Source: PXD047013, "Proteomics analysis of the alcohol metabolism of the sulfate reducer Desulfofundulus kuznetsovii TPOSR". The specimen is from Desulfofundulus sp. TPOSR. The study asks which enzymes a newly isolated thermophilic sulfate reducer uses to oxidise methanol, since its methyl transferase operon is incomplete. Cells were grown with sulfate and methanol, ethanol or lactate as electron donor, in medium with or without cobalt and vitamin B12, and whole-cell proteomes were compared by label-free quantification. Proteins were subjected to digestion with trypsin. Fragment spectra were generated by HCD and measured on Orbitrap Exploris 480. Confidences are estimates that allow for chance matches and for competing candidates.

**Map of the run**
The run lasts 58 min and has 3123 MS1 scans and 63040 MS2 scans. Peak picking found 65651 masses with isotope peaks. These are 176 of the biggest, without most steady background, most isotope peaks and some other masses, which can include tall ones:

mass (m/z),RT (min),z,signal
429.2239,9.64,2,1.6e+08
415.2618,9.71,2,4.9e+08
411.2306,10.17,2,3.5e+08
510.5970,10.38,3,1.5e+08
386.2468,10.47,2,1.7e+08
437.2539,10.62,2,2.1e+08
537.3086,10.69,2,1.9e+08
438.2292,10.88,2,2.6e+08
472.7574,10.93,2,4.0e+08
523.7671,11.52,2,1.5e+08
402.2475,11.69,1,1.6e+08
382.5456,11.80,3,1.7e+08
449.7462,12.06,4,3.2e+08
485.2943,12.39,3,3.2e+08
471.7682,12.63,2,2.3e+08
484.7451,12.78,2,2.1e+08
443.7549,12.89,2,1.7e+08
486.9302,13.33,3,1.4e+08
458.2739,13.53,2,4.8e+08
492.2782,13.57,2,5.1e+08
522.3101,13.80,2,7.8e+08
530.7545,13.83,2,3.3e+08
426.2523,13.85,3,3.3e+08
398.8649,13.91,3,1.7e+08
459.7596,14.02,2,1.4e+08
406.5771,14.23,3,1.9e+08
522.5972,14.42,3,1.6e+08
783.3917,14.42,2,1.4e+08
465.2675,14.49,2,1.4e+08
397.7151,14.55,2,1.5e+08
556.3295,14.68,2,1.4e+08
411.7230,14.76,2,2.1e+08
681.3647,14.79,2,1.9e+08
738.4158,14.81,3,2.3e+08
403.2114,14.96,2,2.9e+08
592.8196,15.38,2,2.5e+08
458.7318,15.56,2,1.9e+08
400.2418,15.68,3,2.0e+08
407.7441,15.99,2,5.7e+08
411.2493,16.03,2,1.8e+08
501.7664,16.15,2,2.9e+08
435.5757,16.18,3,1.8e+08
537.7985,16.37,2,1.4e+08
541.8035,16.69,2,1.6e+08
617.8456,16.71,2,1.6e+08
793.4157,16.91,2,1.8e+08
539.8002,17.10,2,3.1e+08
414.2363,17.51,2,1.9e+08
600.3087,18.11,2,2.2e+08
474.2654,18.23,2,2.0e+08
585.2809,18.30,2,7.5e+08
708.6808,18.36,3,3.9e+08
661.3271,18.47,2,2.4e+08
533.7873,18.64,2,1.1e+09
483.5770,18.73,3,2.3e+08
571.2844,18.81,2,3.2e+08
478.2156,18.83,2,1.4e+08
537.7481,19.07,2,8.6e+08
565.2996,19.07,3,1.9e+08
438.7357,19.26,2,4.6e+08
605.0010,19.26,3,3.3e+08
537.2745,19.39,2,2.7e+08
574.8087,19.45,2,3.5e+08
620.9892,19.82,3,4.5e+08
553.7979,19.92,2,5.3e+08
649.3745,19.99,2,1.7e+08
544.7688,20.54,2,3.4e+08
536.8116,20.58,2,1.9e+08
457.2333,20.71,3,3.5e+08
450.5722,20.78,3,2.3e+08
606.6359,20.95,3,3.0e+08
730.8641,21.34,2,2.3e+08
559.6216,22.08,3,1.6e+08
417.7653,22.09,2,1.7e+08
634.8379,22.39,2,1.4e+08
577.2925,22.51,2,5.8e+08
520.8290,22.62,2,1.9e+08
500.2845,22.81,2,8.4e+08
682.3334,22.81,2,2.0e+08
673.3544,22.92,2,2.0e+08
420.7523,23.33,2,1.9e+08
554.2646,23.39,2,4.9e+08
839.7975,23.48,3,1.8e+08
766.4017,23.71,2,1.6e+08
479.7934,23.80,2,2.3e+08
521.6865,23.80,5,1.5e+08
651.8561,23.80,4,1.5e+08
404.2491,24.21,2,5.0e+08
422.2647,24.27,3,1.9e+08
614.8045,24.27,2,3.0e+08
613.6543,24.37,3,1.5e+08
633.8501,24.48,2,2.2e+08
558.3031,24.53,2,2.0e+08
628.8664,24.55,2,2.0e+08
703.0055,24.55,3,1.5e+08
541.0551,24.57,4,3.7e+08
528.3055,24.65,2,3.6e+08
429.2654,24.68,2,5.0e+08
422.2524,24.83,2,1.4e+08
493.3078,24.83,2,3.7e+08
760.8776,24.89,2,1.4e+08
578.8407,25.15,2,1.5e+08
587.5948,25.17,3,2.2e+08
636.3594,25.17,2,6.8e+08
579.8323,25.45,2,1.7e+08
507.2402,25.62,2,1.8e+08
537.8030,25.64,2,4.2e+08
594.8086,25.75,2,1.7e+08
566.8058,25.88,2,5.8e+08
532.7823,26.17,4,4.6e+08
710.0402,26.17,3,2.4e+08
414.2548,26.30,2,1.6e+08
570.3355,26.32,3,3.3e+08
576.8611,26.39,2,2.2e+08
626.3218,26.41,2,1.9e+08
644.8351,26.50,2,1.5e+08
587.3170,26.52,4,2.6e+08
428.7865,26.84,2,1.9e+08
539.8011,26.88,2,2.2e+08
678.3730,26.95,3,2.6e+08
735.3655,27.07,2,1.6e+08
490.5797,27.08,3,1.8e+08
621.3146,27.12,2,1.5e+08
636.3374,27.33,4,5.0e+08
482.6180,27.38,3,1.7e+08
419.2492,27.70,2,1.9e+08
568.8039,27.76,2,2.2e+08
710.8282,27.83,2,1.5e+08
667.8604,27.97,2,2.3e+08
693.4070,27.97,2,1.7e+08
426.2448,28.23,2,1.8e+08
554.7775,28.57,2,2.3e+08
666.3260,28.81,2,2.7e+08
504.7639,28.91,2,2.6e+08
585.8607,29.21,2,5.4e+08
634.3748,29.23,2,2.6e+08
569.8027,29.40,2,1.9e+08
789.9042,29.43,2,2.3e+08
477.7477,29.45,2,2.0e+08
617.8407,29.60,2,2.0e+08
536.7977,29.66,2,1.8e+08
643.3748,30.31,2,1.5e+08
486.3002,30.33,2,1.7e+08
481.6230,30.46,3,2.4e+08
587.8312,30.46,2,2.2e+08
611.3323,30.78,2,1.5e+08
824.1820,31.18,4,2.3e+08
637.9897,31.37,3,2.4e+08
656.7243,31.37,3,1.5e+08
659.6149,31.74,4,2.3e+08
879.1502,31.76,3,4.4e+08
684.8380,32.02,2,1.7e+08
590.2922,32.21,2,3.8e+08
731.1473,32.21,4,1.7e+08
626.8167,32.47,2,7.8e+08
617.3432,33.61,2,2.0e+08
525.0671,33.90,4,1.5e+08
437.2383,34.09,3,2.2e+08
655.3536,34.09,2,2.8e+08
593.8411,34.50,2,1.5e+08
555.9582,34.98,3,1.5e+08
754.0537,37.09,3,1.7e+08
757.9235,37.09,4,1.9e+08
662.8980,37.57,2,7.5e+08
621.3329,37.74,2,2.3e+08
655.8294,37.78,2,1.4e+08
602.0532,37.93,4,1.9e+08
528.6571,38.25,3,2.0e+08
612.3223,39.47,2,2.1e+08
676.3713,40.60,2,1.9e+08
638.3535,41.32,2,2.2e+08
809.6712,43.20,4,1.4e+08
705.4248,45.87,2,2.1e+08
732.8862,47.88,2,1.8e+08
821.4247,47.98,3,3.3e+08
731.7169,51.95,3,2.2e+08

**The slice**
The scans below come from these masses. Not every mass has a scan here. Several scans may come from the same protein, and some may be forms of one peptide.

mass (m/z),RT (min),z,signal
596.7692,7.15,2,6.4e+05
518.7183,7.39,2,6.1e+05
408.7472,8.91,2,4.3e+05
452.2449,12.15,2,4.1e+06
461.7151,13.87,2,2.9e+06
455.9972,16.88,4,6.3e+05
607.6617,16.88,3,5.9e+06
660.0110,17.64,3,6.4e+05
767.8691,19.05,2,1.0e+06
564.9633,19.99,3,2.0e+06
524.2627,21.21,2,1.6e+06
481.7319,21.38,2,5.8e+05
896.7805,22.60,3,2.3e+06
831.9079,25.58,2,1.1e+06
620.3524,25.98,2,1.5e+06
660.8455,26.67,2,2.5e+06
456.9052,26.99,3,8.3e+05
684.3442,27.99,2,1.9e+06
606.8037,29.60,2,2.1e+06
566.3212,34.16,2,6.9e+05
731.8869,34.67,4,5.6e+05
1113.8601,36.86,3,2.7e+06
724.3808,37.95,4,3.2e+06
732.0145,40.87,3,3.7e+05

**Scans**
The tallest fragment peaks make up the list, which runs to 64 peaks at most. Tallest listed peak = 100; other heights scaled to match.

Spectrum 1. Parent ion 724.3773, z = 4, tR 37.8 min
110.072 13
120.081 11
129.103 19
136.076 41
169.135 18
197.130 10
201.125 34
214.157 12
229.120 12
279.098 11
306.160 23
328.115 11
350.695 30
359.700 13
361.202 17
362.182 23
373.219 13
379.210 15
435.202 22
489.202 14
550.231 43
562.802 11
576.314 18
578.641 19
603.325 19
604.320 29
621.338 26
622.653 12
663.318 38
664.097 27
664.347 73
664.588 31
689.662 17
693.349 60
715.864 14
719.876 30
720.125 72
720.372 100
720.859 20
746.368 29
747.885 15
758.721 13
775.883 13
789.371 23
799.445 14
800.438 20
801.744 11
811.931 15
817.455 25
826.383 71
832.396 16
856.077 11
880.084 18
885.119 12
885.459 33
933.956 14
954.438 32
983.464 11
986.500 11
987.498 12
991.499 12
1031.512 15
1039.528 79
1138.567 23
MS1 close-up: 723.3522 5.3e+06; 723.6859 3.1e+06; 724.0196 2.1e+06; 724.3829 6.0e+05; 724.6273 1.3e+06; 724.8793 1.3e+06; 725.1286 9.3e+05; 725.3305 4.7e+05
Ion assignments: no ion series assigned
Rank 1: unidentified

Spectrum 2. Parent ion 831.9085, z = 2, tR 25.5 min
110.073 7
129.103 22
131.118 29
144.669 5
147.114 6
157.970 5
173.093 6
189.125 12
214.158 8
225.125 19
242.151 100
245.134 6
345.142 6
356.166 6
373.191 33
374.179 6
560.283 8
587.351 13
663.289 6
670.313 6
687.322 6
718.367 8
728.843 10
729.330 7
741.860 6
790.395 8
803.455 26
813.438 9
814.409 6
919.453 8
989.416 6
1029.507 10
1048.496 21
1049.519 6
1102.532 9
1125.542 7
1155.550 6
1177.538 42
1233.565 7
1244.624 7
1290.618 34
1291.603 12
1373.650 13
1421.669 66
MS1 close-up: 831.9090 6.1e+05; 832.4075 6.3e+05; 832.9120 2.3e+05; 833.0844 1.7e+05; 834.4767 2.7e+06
Ion assignments: b2 = 242.151, y12 = 1421.669, y10 = 1177.538, y11 = 1290.618, b3 = 373.191, y9 = 1048.496, b2-NH3 = 225.125, b11 = 1373.650, y2 = 189.125, b8 = 1029.507, b12-H2O 2+ = 728.843, y8 = 919.453, y7 = 790.395, a2 = 214.158, b12-NH3 2+ = 729.330, b3-NH3 = 356.166, int(TA) = 173.093, int(ML) = 245.134, b11 2+ = 687.322, int(TNE) = 345.142
Rank 1: LQMLEEERTNETAV
Confidence: 0.99
Protein: SEC-C motif-containing protein (SAMN02745219_03519, A0A1M6MT38, Desulfofundulus thermosubterraneus)

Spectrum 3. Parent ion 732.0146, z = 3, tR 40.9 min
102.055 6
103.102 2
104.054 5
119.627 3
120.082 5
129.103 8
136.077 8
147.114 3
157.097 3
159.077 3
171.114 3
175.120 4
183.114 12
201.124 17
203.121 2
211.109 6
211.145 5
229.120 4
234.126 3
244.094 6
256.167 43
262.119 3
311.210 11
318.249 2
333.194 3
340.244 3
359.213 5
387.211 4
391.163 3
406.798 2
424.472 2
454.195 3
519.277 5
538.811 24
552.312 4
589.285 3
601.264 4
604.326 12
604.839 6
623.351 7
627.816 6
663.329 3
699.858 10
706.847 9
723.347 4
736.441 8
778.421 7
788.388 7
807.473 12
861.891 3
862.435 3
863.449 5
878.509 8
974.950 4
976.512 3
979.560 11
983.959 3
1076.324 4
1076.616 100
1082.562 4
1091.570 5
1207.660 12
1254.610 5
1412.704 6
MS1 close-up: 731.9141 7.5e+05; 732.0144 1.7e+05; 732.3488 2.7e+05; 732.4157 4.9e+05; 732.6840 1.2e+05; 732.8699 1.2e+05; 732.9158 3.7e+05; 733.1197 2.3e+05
Ion assignments: a2 = 201.124, y11 2+ = 706.847, imm Y = 136.077, y1-H2O = 129.103, y12 2+ = 788.388, y9 2+ = 627.816, y11 = 1412.704, a1 = 102.055, b2-H2O = 211.109, imm F = 120.082, y9 = 1254.610, y8 = 1091.570, y6 = 863.449, y3 = 519.277, b2 = 229.120, b5-H2O = 601.264, y15-NH3 2+ = 974.950, y2 = 333.194, int(ENF) = 391.163, b4-H2O = 454.195, y7 = 976.512, y10 2+ = 663.329, y1 = 147.114
Rank 1: EVENFYSAYDLSEKWWK
Confidence: 0.99
Protein: SEC-C motif-containing protein (SAMN02745219_03519, A0A1M6MT38, Desulfofundulus thermosubterraneus)

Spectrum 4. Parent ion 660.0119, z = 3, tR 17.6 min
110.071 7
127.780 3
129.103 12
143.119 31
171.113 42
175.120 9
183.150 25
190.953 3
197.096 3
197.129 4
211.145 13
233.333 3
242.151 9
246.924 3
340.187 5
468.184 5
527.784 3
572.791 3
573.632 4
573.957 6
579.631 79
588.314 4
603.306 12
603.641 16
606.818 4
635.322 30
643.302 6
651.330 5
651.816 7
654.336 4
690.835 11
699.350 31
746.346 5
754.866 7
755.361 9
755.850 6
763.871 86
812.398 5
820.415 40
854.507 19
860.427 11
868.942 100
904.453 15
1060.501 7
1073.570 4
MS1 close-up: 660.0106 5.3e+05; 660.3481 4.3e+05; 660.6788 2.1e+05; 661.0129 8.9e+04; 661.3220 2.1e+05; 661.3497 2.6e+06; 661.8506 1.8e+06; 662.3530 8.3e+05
Ion assignments: y15 2+ = 868.942, y13 2+ = 763.871, y15 3+ = 579.631, b2 = 171.113, y14 2+ = 820.415, y12 2+ = 699.350, a2 = 143.119, y11 2+ = 635.322, int(PL-CO) = 183.150, y16 3+ 13C = 603.641, y16 2+ = 904.453, int(PL) = 211.145, y16 3+ = 603.306, y15-NH3 2+ = 860.427, y12-NH3 2+ = 690.835, b3 = 242.151, y1 = 175.120, y13-NH3 2+ = 755.361, imm H = 110.071, y13-H2O 2+ = 754.866, int(PLE) = 340.187, precursor-NH3 3+ = 654.336
Rank 1: GLAPLEQGGTSHLEQRER
Confidence: 0.99
Protein: Cobyric acid synthase (cobQ, A0A1M6B9Z4, Desulfofundulus thermosubterraneus)

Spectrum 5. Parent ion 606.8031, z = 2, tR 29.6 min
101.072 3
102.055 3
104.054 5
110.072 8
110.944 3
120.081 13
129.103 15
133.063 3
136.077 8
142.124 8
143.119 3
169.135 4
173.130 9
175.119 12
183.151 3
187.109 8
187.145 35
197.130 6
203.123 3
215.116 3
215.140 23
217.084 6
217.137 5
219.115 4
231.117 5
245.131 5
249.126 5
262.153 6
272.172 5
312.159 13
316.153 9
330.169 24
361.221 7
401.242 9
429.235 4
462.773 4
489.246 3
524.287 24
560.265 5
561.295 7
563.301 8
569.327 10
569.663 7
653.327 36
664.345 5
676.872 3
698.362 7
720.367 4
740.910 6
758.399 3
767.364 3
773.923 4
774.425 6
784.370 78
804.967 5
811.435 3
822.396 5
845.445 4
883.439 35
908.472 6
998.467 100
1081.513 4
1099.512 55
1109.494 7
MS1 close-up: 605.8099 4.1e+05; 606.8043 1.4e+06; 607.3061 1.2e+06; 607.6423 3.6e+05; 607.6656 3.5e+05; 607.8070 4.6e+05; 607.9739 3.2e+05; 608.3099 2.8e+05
Ion assignments: y8 = 998.467, y6 = 784.370, y9 = 1099.512, y5 = 653.327, a2 = 187.145, y7 = 883.439, b3 = 330.169, y4 = 524.287, b2 = 215.140, b3-H2O = 312.159, y1 = 175.119, int(TDV) = 316.153, a4 = 401.242, int(VS) = 187.109, imm Y = 136.077, y3 = 361.221, y2 = 262.153, int(TD) = 217.084, b2-H2O = 197.130, int(VM) = 231.117, imm M = 104.054, y9-H2O = 1081.513, b4 = 429.235, int(VM-CO) = 203.123, imm E = 102.055
Rank 1: ITDVMEYVSR
Confidence: 0.99
Protein: Polymerase beta nucleotidyltransferase domain-containing protein (GFC01_03400, A0A6N7IMW2, Desulfofundulus thermobenzoicus)

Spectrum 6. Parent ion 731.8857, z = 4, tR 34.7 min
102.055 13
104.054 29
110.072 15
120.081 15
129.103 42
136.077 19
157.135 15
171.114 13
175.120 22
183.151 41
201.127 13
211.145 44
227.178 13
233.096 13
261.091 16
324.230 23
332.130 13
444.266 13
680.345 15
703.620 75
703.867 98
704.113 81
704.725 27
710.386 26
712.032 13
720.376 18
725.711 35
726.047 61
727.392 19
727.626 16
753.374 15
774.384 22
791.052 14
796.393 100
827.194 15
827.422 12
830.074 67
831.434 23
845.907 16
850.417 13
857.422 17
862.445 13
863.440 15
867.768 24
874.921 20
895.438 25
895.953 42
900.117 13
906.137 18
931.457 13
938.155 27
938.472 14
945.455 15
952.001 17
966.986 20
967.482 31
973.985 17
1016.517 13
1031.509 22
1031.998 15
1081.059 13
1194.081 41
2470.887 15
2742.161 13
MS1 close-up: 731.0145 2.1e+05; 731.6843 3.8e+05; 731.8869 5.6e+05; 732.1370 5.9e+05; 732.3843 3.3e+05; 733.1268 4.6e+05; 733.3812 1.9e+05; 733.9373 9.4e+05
Ion assignments: y20 3+ = 796.393, y21 3+ = 830.074, b2 = 211.145, y20 2+ = 1194.081, a2 = 183.151, imm M = 104.054, y15 2+ = 895.438, y22 3+ = 867.768, b3 = 324.230, y1 = 175.120, y13 2+ = 774.384, precursor-H2O 4+ = 727.392, y16 2+ = 952.001, precursor-NH3 4+ = 727.626, y17 2+ = 1016.517, imm E = 102.055, b19-NH3 2+ = 1081.059
Rank 1: IPLLTPEEEIELAKRMEQGDEEAKR
Confidence: 0.90
Protein: RNA polymerase sigma factor SigA (sigA, A0A1M6A647, Desulfofundulus thermosubterraneus)

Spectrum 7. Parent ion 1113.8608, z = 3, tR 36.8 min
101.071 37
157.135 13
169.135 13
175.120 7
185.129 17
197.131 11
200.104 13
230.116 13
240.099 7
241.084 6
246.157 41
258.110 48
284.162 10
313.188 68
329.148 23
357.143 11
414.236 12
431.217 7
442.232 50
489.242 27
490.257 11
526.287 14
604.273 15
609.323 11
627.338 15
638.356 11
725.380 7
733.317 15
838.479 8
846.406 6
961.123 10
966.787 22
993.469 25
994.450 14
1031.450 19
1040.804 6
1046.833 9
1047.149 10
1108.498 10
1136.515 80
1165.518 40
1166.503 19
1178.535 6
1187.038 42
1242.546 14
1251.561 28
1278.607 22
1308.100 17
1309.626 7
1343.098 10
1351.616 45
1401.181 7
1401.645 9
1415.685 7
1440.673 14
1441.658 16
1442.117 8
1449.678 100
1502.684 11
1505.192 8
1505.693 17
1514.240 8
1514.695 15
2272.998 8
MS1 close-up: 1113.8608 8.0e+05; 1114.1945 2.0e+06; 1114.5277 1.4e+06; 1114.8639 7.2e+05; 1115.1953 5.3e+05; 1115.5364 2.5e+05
Ion assignments: y26 2+ = 1449.678, y20 2+ = 1136.515, b3 = 313.188, b4 = 442.232, int(QE) = 258.110, y24 2+ = 1351.616, y21 2+ = 1187.038, y2 = 246.157, y10 = 1165.518, imm Q = 101.071, y22 2+ = 1251.561, y4 = 489.242, y8 = 993.469, int(AQE) = 329.148, y11 = 1278.607, y18 2+ = 1031.450, b2 = 185.129, y23 2+ = 1308.100, y27-NH3 2+ = 1505.693, y6 = 733.317, y5 = 604.273, int(PVSLET) = 627.338, y26-H2O 2+ = 1440.673, int(PVSLE) = 526.287, y22-H2O 2+ = 1242.546, int(PV-CO) = 169.135, a2 = 157.135, int(QE-CO) = 230.116, int(AQ) = 200.104, a4 = 414.236, int(PV) = 197.131, y13 = 1502.684, b6 = 638.356, y24-NH3 2+ = 1343.098, int(PVS) = 284.162, y9 = 1108.498, y27-H2O 2+ = 1505.192, b8 = 838.479, b7 = 725.380, int(SLET) = 431.217, y1 = 175.120, int(QE-H2O) = 240.099, y7 = 846.406, y21-NH3 2+ = 1178.535
Rank 1: IAQEPVSLETPIGEEEDSHLGDFIEDQDAR
Confidence: 0.99
Protein: RNA polymerase sigma factor SigA (sigA, A0A1M6A647, Desulfofundulus thermosubterraneus)

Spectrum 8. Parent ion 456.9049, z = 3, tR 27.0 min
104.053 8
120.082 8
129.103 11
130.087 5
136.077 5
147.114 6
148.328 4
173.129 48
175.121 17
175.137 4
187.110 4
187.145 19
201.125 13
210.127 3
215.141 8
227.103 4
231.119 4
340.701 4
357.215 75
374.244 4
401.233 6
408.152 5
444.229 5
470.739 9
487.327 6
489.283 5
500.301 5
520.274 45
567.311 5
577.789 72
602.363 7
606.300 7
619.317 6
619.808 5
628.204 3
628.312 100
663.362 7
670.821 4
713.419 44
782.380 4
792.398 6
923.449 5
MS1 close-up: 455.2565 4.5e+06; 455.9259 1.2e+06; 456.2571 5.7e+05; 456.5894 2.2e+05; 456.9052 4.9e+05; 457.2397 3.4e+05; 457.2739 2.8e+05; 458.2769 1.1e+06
Ion assignments: y10 2+ = 628.312, y9 2+ = 577.789, y8 2+ = 520.274, a2 = 187.145, y1 = 175.121, y7 2+ = 470.739, imm M = 104.053, b2 = 215.141, y5-NH3 = 663.362, y6-NH3 = 792.398, y10-H2O 2+ = 619.317, y3-NH3 = 401.233, imm Y = 136.077, y4-NH3 = 500.301, y7-NH3 = 923.449, y10-NH3 2+ = 619.808, int(VS) = 187.110, y5 2+ = 340.701, int(VM) = 231.119
Rank 1: ITDVMEYVSRR
Confidence: 0.99
Protein: Polymerase beta nucleotidyltransferase domain-containing protein (GFC01_03400, A0A6N7IMW2, Desulfofundulus thermobenzoicus)

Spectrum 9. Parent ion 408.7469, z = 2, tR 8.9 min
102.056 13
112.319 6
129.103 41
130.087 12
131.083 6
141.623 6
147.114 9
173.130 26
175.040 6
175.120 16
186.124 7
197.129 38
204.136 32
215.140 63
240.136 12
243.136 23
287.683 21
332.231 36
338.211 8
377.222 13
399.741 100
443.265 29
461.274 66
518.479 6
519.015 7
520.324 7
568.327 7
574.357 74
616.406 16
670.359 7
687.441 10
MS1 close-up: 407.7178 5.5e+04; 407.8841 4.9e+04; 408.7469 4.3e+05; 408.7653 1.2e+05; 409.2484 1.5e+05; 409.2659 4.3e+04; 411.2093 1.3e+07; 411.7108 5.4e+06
Ion assignments: precursor-H2O 2+ = 399.741, y5 = 574.357, y4 = 461.274, a2 = 215.140, y1-H2O = 129.103, y3 = 332.231, y2 = 204.136, y4-H2O = 443.265, b2 = 243.136, y5 2+ = 287.683, a1 = 102.056, y1-NH3 = 130.087, y6 = 687.441, y1 = 147.114, b3-H2O = 338.211, y2-H2O = 186.124
Rank 1: ELIEKGK
Confidence: 0.95
Protein: RNA polymerase sigma factor SigA (sigA, A0A1M6A647, Desulfofundulus thermosubterraneus)

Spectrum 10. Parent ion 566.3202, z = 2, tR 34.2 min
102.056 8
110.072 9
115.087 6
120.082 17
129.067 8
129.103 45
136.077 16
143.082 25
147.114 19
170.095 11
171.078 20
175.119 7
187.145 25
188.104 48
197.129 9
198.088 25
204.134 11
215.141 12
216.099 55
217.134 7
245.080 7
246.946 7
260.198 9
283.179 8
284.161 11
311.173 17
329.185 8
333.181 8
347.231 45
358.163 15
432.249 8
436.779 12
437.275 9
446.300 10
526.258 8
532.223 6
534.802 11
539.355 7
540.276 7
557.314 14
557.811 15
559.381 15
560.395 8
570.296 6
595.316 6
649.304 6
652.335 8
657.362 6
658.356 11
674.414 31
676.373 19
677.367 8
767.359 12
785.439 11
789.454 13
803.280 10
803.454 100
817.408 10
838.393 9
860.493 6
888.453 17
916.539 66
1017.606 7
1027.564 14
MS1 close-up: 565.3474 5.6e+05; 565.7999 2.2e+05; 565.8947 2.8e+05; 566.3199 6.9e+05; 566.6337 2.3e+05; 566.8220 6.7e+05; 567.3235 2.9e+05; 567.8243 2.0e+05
Ion assignments: y7 = 803.454, y8 = 916.539, b2 = 216.099, a2 = 188.104, y3 = 347.231, y1-H2O = 129.103, y6 = 674.414, b2-H2O = 198.088, int(TI-CO) = 187.145, y1 = 147.114, b3-H2O = 311.173, int(IED) = 358.163, y5 = 559.381, precursor-NH3 2+ = 557.811, precursor-H2O 2+ = 557.314, int(TI) = 215.141, y7-H2O = 785.439, y4 = 446.300, y2 = 260.198, int(TI-H2O) = 197.129, b3 = 329.185, imm E = 102.056, int(ED) = 245.080
Rank 1: NTIEDLVSLK
Confidence: 0.99
Protein: Cobyric acid synthase (cobQ, A0A1M6B9Z4, Desulfofundulus thermosubterraneus)

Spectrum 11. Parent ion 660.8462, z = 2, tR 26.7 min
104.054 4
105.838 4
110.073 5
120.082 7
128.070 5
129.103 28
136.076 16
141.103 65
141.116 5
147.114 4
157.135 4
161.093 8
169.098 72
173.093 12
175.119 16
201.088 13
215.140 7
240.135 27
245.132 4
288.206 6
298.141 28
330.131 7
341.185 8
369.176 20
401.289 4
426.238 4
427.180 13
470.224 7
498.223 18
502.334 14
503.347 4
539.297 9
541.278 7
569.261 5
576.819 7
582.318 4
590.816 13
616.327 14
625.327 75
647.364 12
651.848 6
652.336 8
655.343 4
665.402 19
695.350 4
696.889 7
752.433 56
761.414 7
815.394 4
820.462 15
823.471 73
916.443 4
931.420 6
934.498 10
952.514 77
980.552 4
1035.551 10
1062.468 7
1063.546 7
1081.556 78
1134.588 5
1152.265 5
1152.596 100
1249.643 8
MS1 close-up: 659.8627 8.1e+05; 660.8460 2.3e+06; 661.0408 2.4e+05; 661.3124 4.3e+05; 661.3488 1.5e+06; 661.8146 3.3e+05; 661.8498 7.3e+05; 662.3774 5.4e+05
Ion assignments: y10 = 1152.596, y9 = 1081.556, y8 = 952.514, y11 2+ = 625.327, y7 = 823.471, b2 = 169.098, a2 = 141.103, y6 = 752.433, int(PAE) = 298.141, b3 = 240.135, b4 = 369.176, y5 = 665.402, b5 = 498.223, imm Y = 136.076, y1 = 175.119, y11-H2O 2+ = 616.327, y4 = 502.334, int(AE) = 201.088, int(AE-CO) = 173.093, y8-H2O = 934.498, y11 = 1249.643, a4 = 341.185, precursor-NH3 2+ = 652.336, y9 2+ = 541.278, y9-H2O = 1063.546, int(AEE) = 330.131, int(TL) = 215.140, a5 = 470.224, y2 = 288.206, precursor-H2O 2+ = 651.848, b6 = 569.261, y10-H2O = 1134.588, y3 = 401.289
Rank 1: APAEEASYTLLR
Confidence: 0.99
Protein: RNA polymerase sigma factor SigA (sigA, A0A1M6A647, Desulfofundulus thermosubterraneus)

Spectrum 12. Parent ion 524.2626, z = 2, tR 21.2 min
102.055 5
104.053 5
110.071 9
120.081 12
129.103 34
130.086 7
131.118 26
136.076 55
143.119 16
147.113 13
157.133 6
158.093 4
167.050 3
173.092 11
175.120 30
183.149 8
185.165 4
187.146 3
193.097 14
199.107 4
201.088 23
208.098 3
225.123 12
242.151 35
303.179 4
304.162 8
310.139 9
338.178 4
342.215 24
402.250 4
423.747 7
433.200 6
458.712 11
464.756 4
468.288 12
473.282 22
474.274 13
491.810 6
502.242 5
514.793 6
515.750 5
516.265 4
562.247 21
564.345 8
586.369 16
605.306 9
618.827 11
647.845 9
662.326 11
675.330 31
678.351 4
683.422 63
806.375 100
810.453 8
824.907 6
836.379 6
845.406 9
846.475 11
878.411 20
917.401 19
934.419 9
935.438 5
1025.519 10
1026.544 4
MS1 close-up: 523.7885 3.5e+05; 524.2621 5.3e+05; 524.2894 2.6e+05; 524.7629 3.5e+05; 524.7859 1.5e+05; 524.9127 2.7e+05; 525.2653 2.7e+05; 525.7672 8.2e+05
Compared with scan 2, the neutral mass is about 615.29 Da lighter. Shared peaks include scan 2's b2. Moved by the same mass: that scan's y8 to 304.162 (y2 here), y9 to 433.200 (y3 here), y10 to 562.247 (y4 here), y11 to 675.330 (y5 here), y12 to 806.375 (y6 here).
Ion assignments: y6 = 806.375, b2 = 242.151, y5 = 675.330, y1 = 175.120, y4 = 562.247, y7-NH3 = 917.401, b2-NH3 = 225.123, y7-H2O 2+ = 458.712, y7 = 934.419, y2 = 304.162, y3 = 433.200, imm M = 104.053, imm E = 102.055, precursor-NH3 2+ = 515.750, y1-NH3 = 158.093
Rank 1: LQMLEEER
Confidence: 0.99
Protein: SEC-C motif-containing protein (SAMN02745219_03519, A0A1M6MT38, Desulfofundulus thermosubterraneus)

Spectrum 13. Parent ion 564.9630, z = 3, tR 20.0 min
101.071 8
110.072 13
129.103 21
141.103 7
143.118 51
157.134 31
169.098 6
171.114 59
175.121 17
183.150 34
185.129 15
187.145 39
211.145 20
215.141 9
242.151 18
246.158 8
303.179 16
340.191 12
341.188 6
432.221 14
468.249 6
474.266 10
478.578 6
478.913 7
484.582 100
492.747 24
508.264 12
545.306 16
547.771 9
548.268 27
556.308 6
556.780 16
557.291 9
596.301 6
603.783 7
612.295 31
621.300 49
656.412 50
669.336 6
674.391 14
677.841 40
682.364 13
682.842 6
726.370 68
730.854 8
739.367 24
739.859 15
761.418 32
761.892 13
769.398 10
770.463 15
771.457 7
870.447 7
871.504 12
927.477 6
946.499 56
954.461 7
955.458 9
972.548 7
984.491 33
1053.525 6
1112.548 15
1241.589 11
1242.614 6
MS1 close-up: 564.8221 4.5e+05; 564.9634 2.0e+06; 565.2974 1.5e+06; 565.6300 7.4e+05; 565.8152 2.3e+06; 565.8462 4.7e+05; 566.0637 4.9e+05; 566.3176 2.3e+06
Against scan 4, this peptide measures about 285.15 Da lighter. The peaks in common include scan 4's b2, b3 and y1. Moved by the same mass, divided by the ion's charge: scan 4's y11 2+ to 492.747 (y9 2+ here), y12 2+ to 556.780 (y10 2+ here), y13 2+ to 621.300 (y11 2+ here), y14 2+ to 677.841 (y12 2+ here), y15 2+ to 726.370 (y13 2+ here).
Ion assignments: y13 3+ = 484.582, y13 2+ = 726.370, b2 = 171.114, a2 = 143.118, y11 2+ = 621.300, y12 2+ = 677.841, int(PL-CO) = 183.150, y9 = 984.491, int(LA-CO) = 157.134, y11-H2O 2+ = 612.295, y10-NH3 2+ = 548.268, y9 2+ = 492.747, int(PL) = 211.145, b3 = 242.151, y1 = 175.121, y10 2+ = 556.780, y4 = 545.306, y2 = 303.179, int(LA) = 185.129, y10 = 1112.548, y3 = 432.221, imm H = 110.072, y14 2+ = 761.892, y5 = 682.364, y14 3+ = 508.264, int(PLE) = 340.191, y11 = 1241.589, y6 = 769.398, y10-H2O 2+ = 547.771, imm Q = 101.071, int(AP-CO) = 141.103, y7 = 870.447, int(PLEQ) = 468.249, y8 = 927.477, int(AP) = 169.098
Rank 1: GLAPLEQGGTSHLEQR
Confidence: 0.99
Protein: Cobyric acid synthase (cobQ, A0A1M6B9Z4, Desulfofundulus thermosubterraneus)

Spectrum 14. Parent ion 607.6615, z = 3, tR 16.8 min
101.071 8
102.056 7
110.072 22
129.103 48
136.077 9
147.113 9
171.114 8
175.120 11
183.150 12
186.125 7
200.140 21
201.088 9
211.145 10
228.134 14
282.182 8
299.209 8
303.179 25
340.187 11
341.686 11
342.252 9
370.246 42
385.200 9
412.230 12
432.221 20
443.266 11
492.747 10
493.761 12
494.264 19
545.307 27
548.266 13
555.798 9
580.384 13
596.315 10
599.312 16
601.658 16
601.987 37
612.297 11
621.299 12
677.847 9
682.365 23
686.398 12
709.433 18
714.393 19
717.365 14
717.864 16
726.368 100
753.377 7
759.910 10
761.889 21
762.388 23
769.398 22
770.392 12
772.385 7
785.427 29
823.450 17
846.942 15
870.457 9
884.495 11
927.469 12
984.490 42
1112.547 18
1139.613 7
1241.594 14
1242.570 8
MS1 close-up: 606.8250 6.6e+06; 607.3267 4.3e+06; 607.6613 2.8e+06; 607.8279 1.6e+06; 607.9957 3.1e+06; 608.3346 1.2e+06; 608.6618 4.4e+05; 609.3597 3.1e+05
Against scan 13, this peptide measures about 128.10 Da heavier. Shared peaks include that scan's y9, y9 2+, y10, y11, y11 2+, y12 2+, y13 2+ and y14 2+. Shifted by that mass: that scan's b2 to 299.209 (b3 here), b3 to 370.246 (b4 here).
Ion assignments: y13 2+ = 726.368, y9 = 984.490, b4 = 370.246, precursor-NH3 3+ = 601.987, y4 = 545.307, y2 = 303.179, y5 = 682.365, y14 2+ 13C = 762.388, y6 = 769.398, imm H = 110.072, y14 2+ = 761.889, y3 = 432.221, y10 = 1112.547, b7 = 709.433, y13-NH3 2+ = 717.864, precursor-H2O 3+ = 601.658, y16 2+ = 846.942, y11 = 1241.594, y13-H2O 2+ = 717.365, b6 = 580.384, y10-NH3 2+ = 548.266, y8 = 927.469, y11 2+ = 621.299, int(PL-CO) = 183.150, y1 = 175.120, y11-H2O 2+ = 612.297, y5 2+ = 341.686, int(PLE) = 340.187, b15 2+ = 759.910, int(PL) = 211.145, y9 2+ = 492.747, y7 = 870.457, a4 = 342.252, y6 2+ = 385.200, y12 2+ = 677.847, imm Q = 101.071, b3-NH3 = 282.182, int(GL) = 171.114, b3 = 299.209, b12 = 1139.613, b2 = 186.125, imm E = 102.056, y14-NH3 2+ = 753.377
Rank 1: KGLAPLEQGGTSHLEQR
Confidence: 0.99
Protein: Cobyric acid synthase (cobQ, A0A1M6B9Z4, Desulfofundulus thermosubterraneus)

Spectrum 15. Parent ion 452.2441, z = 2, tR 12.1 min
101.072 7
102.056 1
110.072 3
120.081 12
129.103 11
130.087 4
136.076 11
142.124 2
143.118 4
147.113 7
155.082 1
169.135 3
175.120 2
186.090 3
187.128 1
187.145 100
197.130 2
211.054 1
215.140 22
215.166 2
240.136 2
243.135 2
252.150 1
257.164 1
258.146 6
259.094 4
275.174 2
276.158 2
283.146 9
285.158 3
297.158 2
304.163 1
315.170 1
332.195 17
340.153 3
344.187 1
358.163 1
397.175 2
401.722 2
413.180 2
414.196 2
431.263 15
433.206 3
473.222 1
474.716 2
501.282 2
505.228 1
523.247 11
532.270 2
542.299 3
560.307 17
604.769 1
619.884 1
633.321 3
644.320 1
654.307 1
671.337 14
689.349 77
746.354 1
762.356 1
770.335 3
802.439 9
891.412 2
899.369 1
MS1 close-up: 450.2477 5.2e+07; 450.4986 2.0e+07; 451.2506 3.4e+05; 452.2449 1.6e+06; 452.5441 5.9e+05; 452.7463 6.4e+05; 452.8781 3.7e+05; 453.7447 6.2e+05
Ion assignments: a2 = 187.145, y6 = 689.349, b2 = 215.140, y5 = 560.307, y3 = 332.195, y4 = 431.263, y6-H2O = 671.337, y1-H2O = 129.103, y7 = 802.439, y1 = 147.113, imm Q = 101.072, y2-NH3 = 258.146, y1-NH3 = 130.087, int(EE) = 259.094, int(EEV-H2O) = 340.153, y5-H2O = 542.299, int(VGQ) = 285.158, int(GQ) = 186.090, y2 = 275.174, int(LE) = 243.135, b2-H2O = 197.130, y7 2+ = 401.722, y3-NH3 = 315.170, imm E = 102.056, b3 = 344.187, y2-H2O = 257.164, b4 = 473.222, int(EEV) = 358.163
Rank 1: TLEEVGQK
Confidence: 0.99
Protein: RNA polymerase sigma factor SigA (sigA, A0A1M6A647, Desulfofundulus thermosubterraneus)

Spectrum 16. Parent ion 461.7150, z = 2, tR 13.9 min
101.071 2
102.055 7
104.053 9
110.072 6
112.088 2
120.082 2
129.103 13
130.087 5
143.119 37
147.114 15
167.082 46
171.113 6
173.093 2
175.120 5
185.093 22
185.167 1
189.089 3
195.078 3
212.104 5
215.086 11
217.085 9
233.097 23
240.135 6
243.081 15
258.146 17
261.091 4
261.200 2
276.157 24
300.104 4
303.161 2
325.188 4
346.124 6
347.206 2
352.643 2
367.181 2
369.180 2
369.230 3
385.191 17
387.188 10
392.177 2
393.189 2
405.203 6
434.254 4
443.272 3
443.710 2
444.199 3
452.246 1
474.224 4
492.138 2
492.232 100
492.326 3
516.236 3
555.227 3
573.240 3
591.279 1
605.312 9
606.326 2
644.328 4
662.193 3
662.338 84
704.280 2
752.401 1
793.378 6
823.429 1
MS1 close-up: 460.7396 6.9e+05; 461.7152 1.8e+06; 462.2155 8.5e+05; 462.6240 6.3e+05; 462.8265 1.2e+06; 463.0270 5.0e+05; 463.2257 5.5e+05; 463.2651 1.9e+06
Ion assignments: y4 = 492.232, y6 = 662.338, int(GI-CO) = 143.119, y2 = 276.157, a2 = 233.097, y2-H2O = 258.146, b2-H2O = 243.081, y1 = 147.114, y1-H2O = 129.103, y3-H2O = 387.188, imm M = 104.053, y5 = 605.312, int(SE) = 217.085, a1 = 102.055, y3 = 405.203, int(GI) = 171.113, y7 = 793.378, int(SEE) = 346.124, y1-NH3 = 130.087, y4-H2O = 474.224, b2 = 261.091, y6-H2O = 644.328, b3-H2O = 300.104, int(SE-CO) = 189.089, y5 2+ = 303.161
Rank 1: EMGISEEK
Confidence: 0.99
Protein: RNA polymerase sigma factor SigA (sigA, A0A1M6A647, Desulfofundulus thermosubterraneus)

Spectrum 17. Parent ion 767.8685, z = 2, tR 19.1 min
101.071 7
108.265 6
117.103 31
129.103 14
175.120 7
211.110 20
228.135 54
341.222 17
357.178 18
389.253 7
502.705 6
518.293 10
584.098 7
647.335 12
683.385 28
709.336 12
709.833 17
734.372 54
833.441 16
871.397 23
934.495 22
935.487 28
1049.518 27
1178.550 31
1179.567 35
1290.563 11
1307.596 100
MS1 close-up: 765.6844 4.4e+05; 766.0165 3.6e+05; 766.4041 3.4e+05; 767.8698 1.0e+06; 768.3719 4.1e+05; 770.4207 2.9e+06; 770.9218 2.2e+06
Ion assignments: y11 = 1307.596, b2 = 228.135, y6 = 734.372, y10 = 1178.550, y9 = 1049.518, y8 = 934.495, b2-NH3 = 211.110, b3 = 357.178, y12-H2O 2+ 13C = 709.833, y7 = 833.441, y12-H2O 2+ = 709.336, y5 = 647.335, y11-NH3 = 1290.563, y4 = 518.293, y1 = 175.120, imm Q = 101.071
Rank 1: VQEEDTVSEE(+14.02)SLR
Confidence: 0.45
Competing matches: VQEEDTVSEESLR(+14.02) - 0.05
Protein: Cobyric acid synthase (cobQ, A0A1M6B9Z4, Desulfofundulus thermosubterraneus), if the peptide is right

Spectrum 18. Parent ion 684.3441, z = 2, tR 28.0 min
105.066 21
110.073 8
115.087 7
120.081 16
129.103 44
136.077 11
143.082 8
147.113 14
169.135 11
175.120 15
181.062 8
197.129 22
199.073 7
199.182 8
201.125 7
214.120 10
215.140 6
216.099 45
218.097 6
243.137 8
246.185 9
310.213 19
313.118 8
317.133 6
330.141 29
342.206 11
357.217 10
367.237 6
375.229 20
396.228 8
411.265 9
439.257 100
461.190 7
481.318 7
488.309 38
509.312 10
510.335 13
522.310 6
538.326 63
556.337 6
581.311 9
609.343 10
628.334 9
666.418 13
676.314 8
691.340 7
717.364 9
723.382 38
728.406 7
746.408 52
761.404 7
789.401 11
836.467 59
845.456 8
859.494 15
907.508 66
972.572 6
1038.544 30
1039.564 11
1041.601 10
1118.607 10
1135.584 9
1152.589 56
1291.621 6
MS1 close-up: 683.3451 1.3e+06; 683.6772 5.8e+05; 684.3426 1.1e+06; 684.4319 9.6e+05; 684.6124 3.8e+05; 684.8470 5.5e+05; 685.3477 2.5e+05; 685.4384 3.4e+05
Ion assignments: y8 = 907.508, y7 = 836.467, y10 = 1152.589, b2 = 216.099, y6 = 723.382, y9 = 1038.544, b3 = 330.141, imm F = 120.081, y1 = 175.120, y5 = 609.343, b3-NH3 = 313.118, b2-NH3 = 199.073, y4 = 522.310
Rank 1: SQNMALNSFVTR
Confidence: 0.99
Protein: Cobyric acid synthase (cobQ, A0A1M6B9Z4, Desulfofundulus thermosubterraneus)

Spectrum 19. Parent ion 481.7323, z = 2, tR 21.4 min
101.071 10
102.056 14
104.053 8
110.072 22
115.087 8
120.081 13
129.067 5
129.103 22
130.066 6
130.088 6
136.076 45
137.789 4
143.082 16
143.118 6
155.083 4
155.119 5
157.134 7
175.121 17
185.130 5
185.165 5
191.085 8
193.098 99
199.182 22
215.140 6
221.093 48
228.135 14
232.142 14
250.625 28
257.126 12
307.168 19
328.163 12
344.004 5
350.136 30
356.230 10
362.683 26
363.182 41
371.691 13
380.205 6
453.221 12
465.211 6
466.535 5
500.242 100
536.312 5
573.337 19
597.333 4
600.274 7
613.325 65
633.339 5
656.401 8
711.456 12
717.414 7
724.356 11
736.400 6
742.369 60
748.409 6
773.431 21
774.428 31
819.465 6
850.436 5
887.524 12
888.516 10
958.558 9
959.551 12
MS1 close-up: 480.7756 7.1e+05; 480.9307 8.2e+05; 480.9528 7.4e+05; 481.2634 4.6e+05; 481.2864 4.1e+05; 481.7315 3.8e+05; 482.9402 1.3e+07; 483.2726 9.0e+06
Ion assignments: y4 = 500.242, a2 = 193.098, y5 = 613.325, y6 = 742.369, b2 = 221.093, imm Y = 136.076, y3 = 363.182, b3 = 350.136, y4 2+ = 250.625, y6-H2O 2+ = 362.683, imm H = 110.072, y5 2+ = 307.168, y1 = 175.121, y2 = 232.142, imm E = 102.056, y6 2+ = 371.691, y7 2+ = 453.221, y6-H2O = 724.356, imm M = 104.053, b5 = 600.274
Rank 1: GYEIHMGR
Confidence: 0.99
Protein: Cobyric acid synthase (cobQ, A0A1M6B9Z4, Desulfofundulus thermosubterraneus)

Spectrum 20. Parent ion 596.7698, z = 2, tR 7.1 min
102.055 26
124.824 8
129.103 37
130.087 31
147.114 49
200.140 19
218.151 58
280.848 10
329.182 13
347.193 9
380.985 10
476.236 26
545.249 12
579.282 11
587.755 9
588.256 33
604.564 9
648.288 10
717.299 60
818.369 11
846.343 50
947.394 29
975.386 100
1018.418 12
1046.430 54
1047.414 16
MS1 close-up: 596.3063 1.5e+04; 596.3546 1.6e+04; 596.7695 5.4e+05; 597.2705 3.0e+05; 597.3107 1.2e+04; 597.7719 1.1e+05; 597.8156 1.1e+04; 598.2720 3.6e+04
Ion assignments: b8 = 975.386, b6 = 717.299, y2 = 218.151, b9 = 1046.430, b7 = 846.343, y1 = 147.114, y1-H2O = 129.103, precursor-NH3 2+ = 588.256, y1-NH3 = 130.087, a8 = 947.394, imm E = 102.055, y4 = 476.236, y2-H2O = 200.140, y3-H2O = 329.182, y9-H2O = 1018.418, b4 = 545.249, y6 = 648.288, precursor-H2O 2+ = 587.755, y3 = 347.193
Rank 1: RMEQGDEEAK
Confidence: 0.99
Protein: RNA polymerase sigma factor SigA (sigA, A0A1M6A647, Desulfofundulus thermosubterraneus)

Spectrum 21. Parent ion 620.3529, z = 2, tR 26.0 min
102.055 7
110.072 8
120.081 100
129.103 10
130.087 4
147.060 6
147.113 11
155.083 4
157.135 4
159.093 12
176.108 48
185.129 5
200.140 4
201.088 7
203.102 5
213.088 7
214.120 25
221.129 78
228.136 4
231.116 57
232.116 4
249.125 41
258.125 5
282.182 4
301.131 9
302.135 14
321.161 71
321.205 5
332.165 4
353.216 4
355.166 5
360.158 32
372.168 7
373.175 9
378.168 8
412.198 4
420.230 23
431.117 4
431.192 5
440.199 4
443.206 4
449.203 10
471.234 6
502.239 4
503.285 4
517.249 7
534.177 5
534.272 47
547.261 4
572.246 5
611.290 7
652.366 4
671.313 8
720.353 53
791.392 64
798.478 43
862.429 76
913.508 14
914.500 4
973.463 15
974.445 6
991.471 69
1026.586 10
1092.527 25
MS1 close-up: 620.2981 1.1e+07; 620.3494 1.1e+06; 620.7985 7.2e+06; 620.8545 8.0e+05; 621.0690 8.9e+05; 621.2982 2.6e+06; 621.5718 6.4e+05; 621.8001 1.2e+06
Ion assignments: y7 = 798.478, b2 = 214.120, y8 = 913.508, y1 = 147.113, y1-H2O = 129.103, y9 = 1026.586, imm E = 102.055, y1-NH3 = 130.087, y4 = 503.285
Rank 1: VNLDPVVEQVK
Confidence: 0.90
Protein: Polymerase beta nucleotidyltransferase domain-containing protein (GFC01_03400, A0A6N7IMW2, Desulfofundulus thermobenzoicus)
Probable second peptide in the scan: FTEAAWNVC(+71.04)K (2+), giving b2 = 249.125, y2 = 321.161, b3 = 378.168, y3 = 420.230, b4 = 449.203, y4 = 534.272, y5 = 720.353, y6 = 791.392, y7 = 862.429, y8 = 991.471, y9 = 1092.527

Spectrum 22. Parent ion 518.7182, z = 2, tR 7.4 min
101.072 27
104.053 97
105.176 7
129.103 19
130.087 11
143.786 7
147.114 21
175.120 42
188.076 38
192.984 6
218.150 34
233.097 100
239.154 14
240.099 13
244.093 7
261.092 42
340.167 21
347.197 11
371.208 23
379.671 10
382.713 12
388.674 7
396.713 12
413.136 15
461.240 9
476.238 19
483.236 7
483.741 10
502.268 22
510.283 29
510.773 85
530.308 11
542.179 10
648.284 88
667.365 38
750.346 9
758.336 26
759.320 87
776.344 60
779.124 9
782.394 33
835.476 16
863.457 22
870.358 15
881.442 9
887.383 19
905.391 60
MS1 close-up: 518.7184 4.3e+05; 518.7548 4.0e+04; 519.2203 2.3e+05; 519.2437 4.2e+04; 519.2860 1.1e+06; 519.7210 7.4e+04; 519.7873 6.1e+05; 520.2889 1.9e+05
Compared with scan 20, this peptide measures about 156.10 Da lighter. The peaks in common include scan 20's y1, y2, y3, y4 and y6.
Ion assignments: a2 = 233.097, imm M = 104.053, y6 = 648.284, y7-NH3 = 759.320, y8 = 905.391, y7 = 776.344, b2 = 261.092, y2 = 218.150, imm Q = 101.072, y7-H2O = 758.336, y1 = 147.114, y8-H2O = 887.383, y1-H2O = 129.103, y4 = 476.238, y1-NH3 = 130.087, y3 = 347.197, y7-H2O 2+ = 379.671, y7 2+ = 388.674
Rank 1: MEQGDEEAK
Confidence: 0.99
Protein: RNA polymerase sigma factor SigA (sigA, A0A1M6A647, Desulfofundulus thermosubterraneus)

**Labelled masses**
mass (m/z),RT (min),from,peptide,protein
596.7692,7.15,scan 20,RMEQGDEEAK,sigA
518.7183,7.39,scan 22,MEQGDEEAK,sigA
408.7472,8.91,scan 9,ELIEKGK,sigA
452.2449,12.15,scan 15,TLEEVGQK,sigA
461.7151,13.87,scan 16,EMGISEEK,sigA
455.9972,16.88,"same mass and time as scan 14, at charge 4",KGLAPLEQGGTSHLEQR,cobQ
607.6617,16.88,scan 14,KGLAPLEQGGTSHLEQR,cobQ
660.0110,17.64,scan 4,GLAPLEQGGTSHLEQRER,cobQ
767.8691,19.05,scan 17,VQEEDTVSEE(+14.02)SLR (only a guess),"cobQ, if the peptide is right"
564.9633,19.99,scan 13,GLAPLEQGGTSHLEQR,cobQ
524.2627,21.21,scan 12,LQMLEEER,SEC-C motif-containing protein (A0A1M6MT38)
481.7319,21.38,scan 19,GYEIHMGR,cobQ
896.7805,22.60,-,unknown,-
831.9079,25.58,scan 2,LQMLEEERTNETAV,SEC-C motif-containing protein (A0A1M6MT38)
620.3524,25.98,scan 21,VNLDPVVEQVK,Polymerase beta nucleotidyltransferase domain-containing protein (A0A6N7IMW2)
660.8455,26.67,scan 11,APAEEASYTLLR,sigA
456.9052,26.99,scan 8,ITDVMEYVSRR,Polymerase beta nucleotidyltransferase domain-containing protein (A0A6N7IMW2)
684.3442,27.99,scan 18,SQNMALNSFVTR,cobQ
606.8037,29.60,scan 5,ITDVMEYVSR,Polymerase beta nucleotidyltransferase domain-containing protein (A0A6N7IMW2)
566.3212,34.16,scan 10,NTIEDLVSLK,cobQ
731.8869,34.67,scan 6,IPLLTPEEEIELAKRMEQGDEEAKR,sigA
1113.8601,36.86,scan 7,IAQEPVSLETPIGEEEDSHLGDFIEDQDAR,sigA
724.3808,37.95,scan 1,unknown,-
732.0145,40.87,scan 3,EVENFYSAYDLSEKWWK,SEC-C motif-containing protein (A0A1M6MT38)

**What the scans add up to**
- Scans 2, 3 and 12: 3 peptides of SEC-C motif-containing protein (SAMN02745219_03519, A0A1M6MT38, Desulfofundulus thermosubterraneus). These scans cover residues 63-79 and 294-307 of its 307 residues.
- Scans 4, 10, 13, 14, 18 and 19: 6 peptides of Cobyric acid synthase (cobQ, A0A1M6B9Z4, Desulfofundulus thermosubterraneus). These scans cover residues 40-51, 305-314, 401-408 and 468-486 of its 523 residues. Scan 17 may belong here too.
- Scans 5, 8 and 21: 3 peptides of Polymerase beta nucleotidyltransferase domain-containing protein (GFC01_03400, A0A6N7IMW2, Desulfofundulus thermobenzoicus). These scans cover residues 7-17 and 112-122 of its 148 residues.
- Scans 6, 7, 9, 11, 15, 16, 20 and 22: 8 peptides of RNA polymerase sigma factor SigA (sigA, A0A1M6A647, Desulfofundulus thermosubterraneus). These scans cover residues 13-19, 104-128, 237-244, 251-292 and 323-330 of its 363 residues.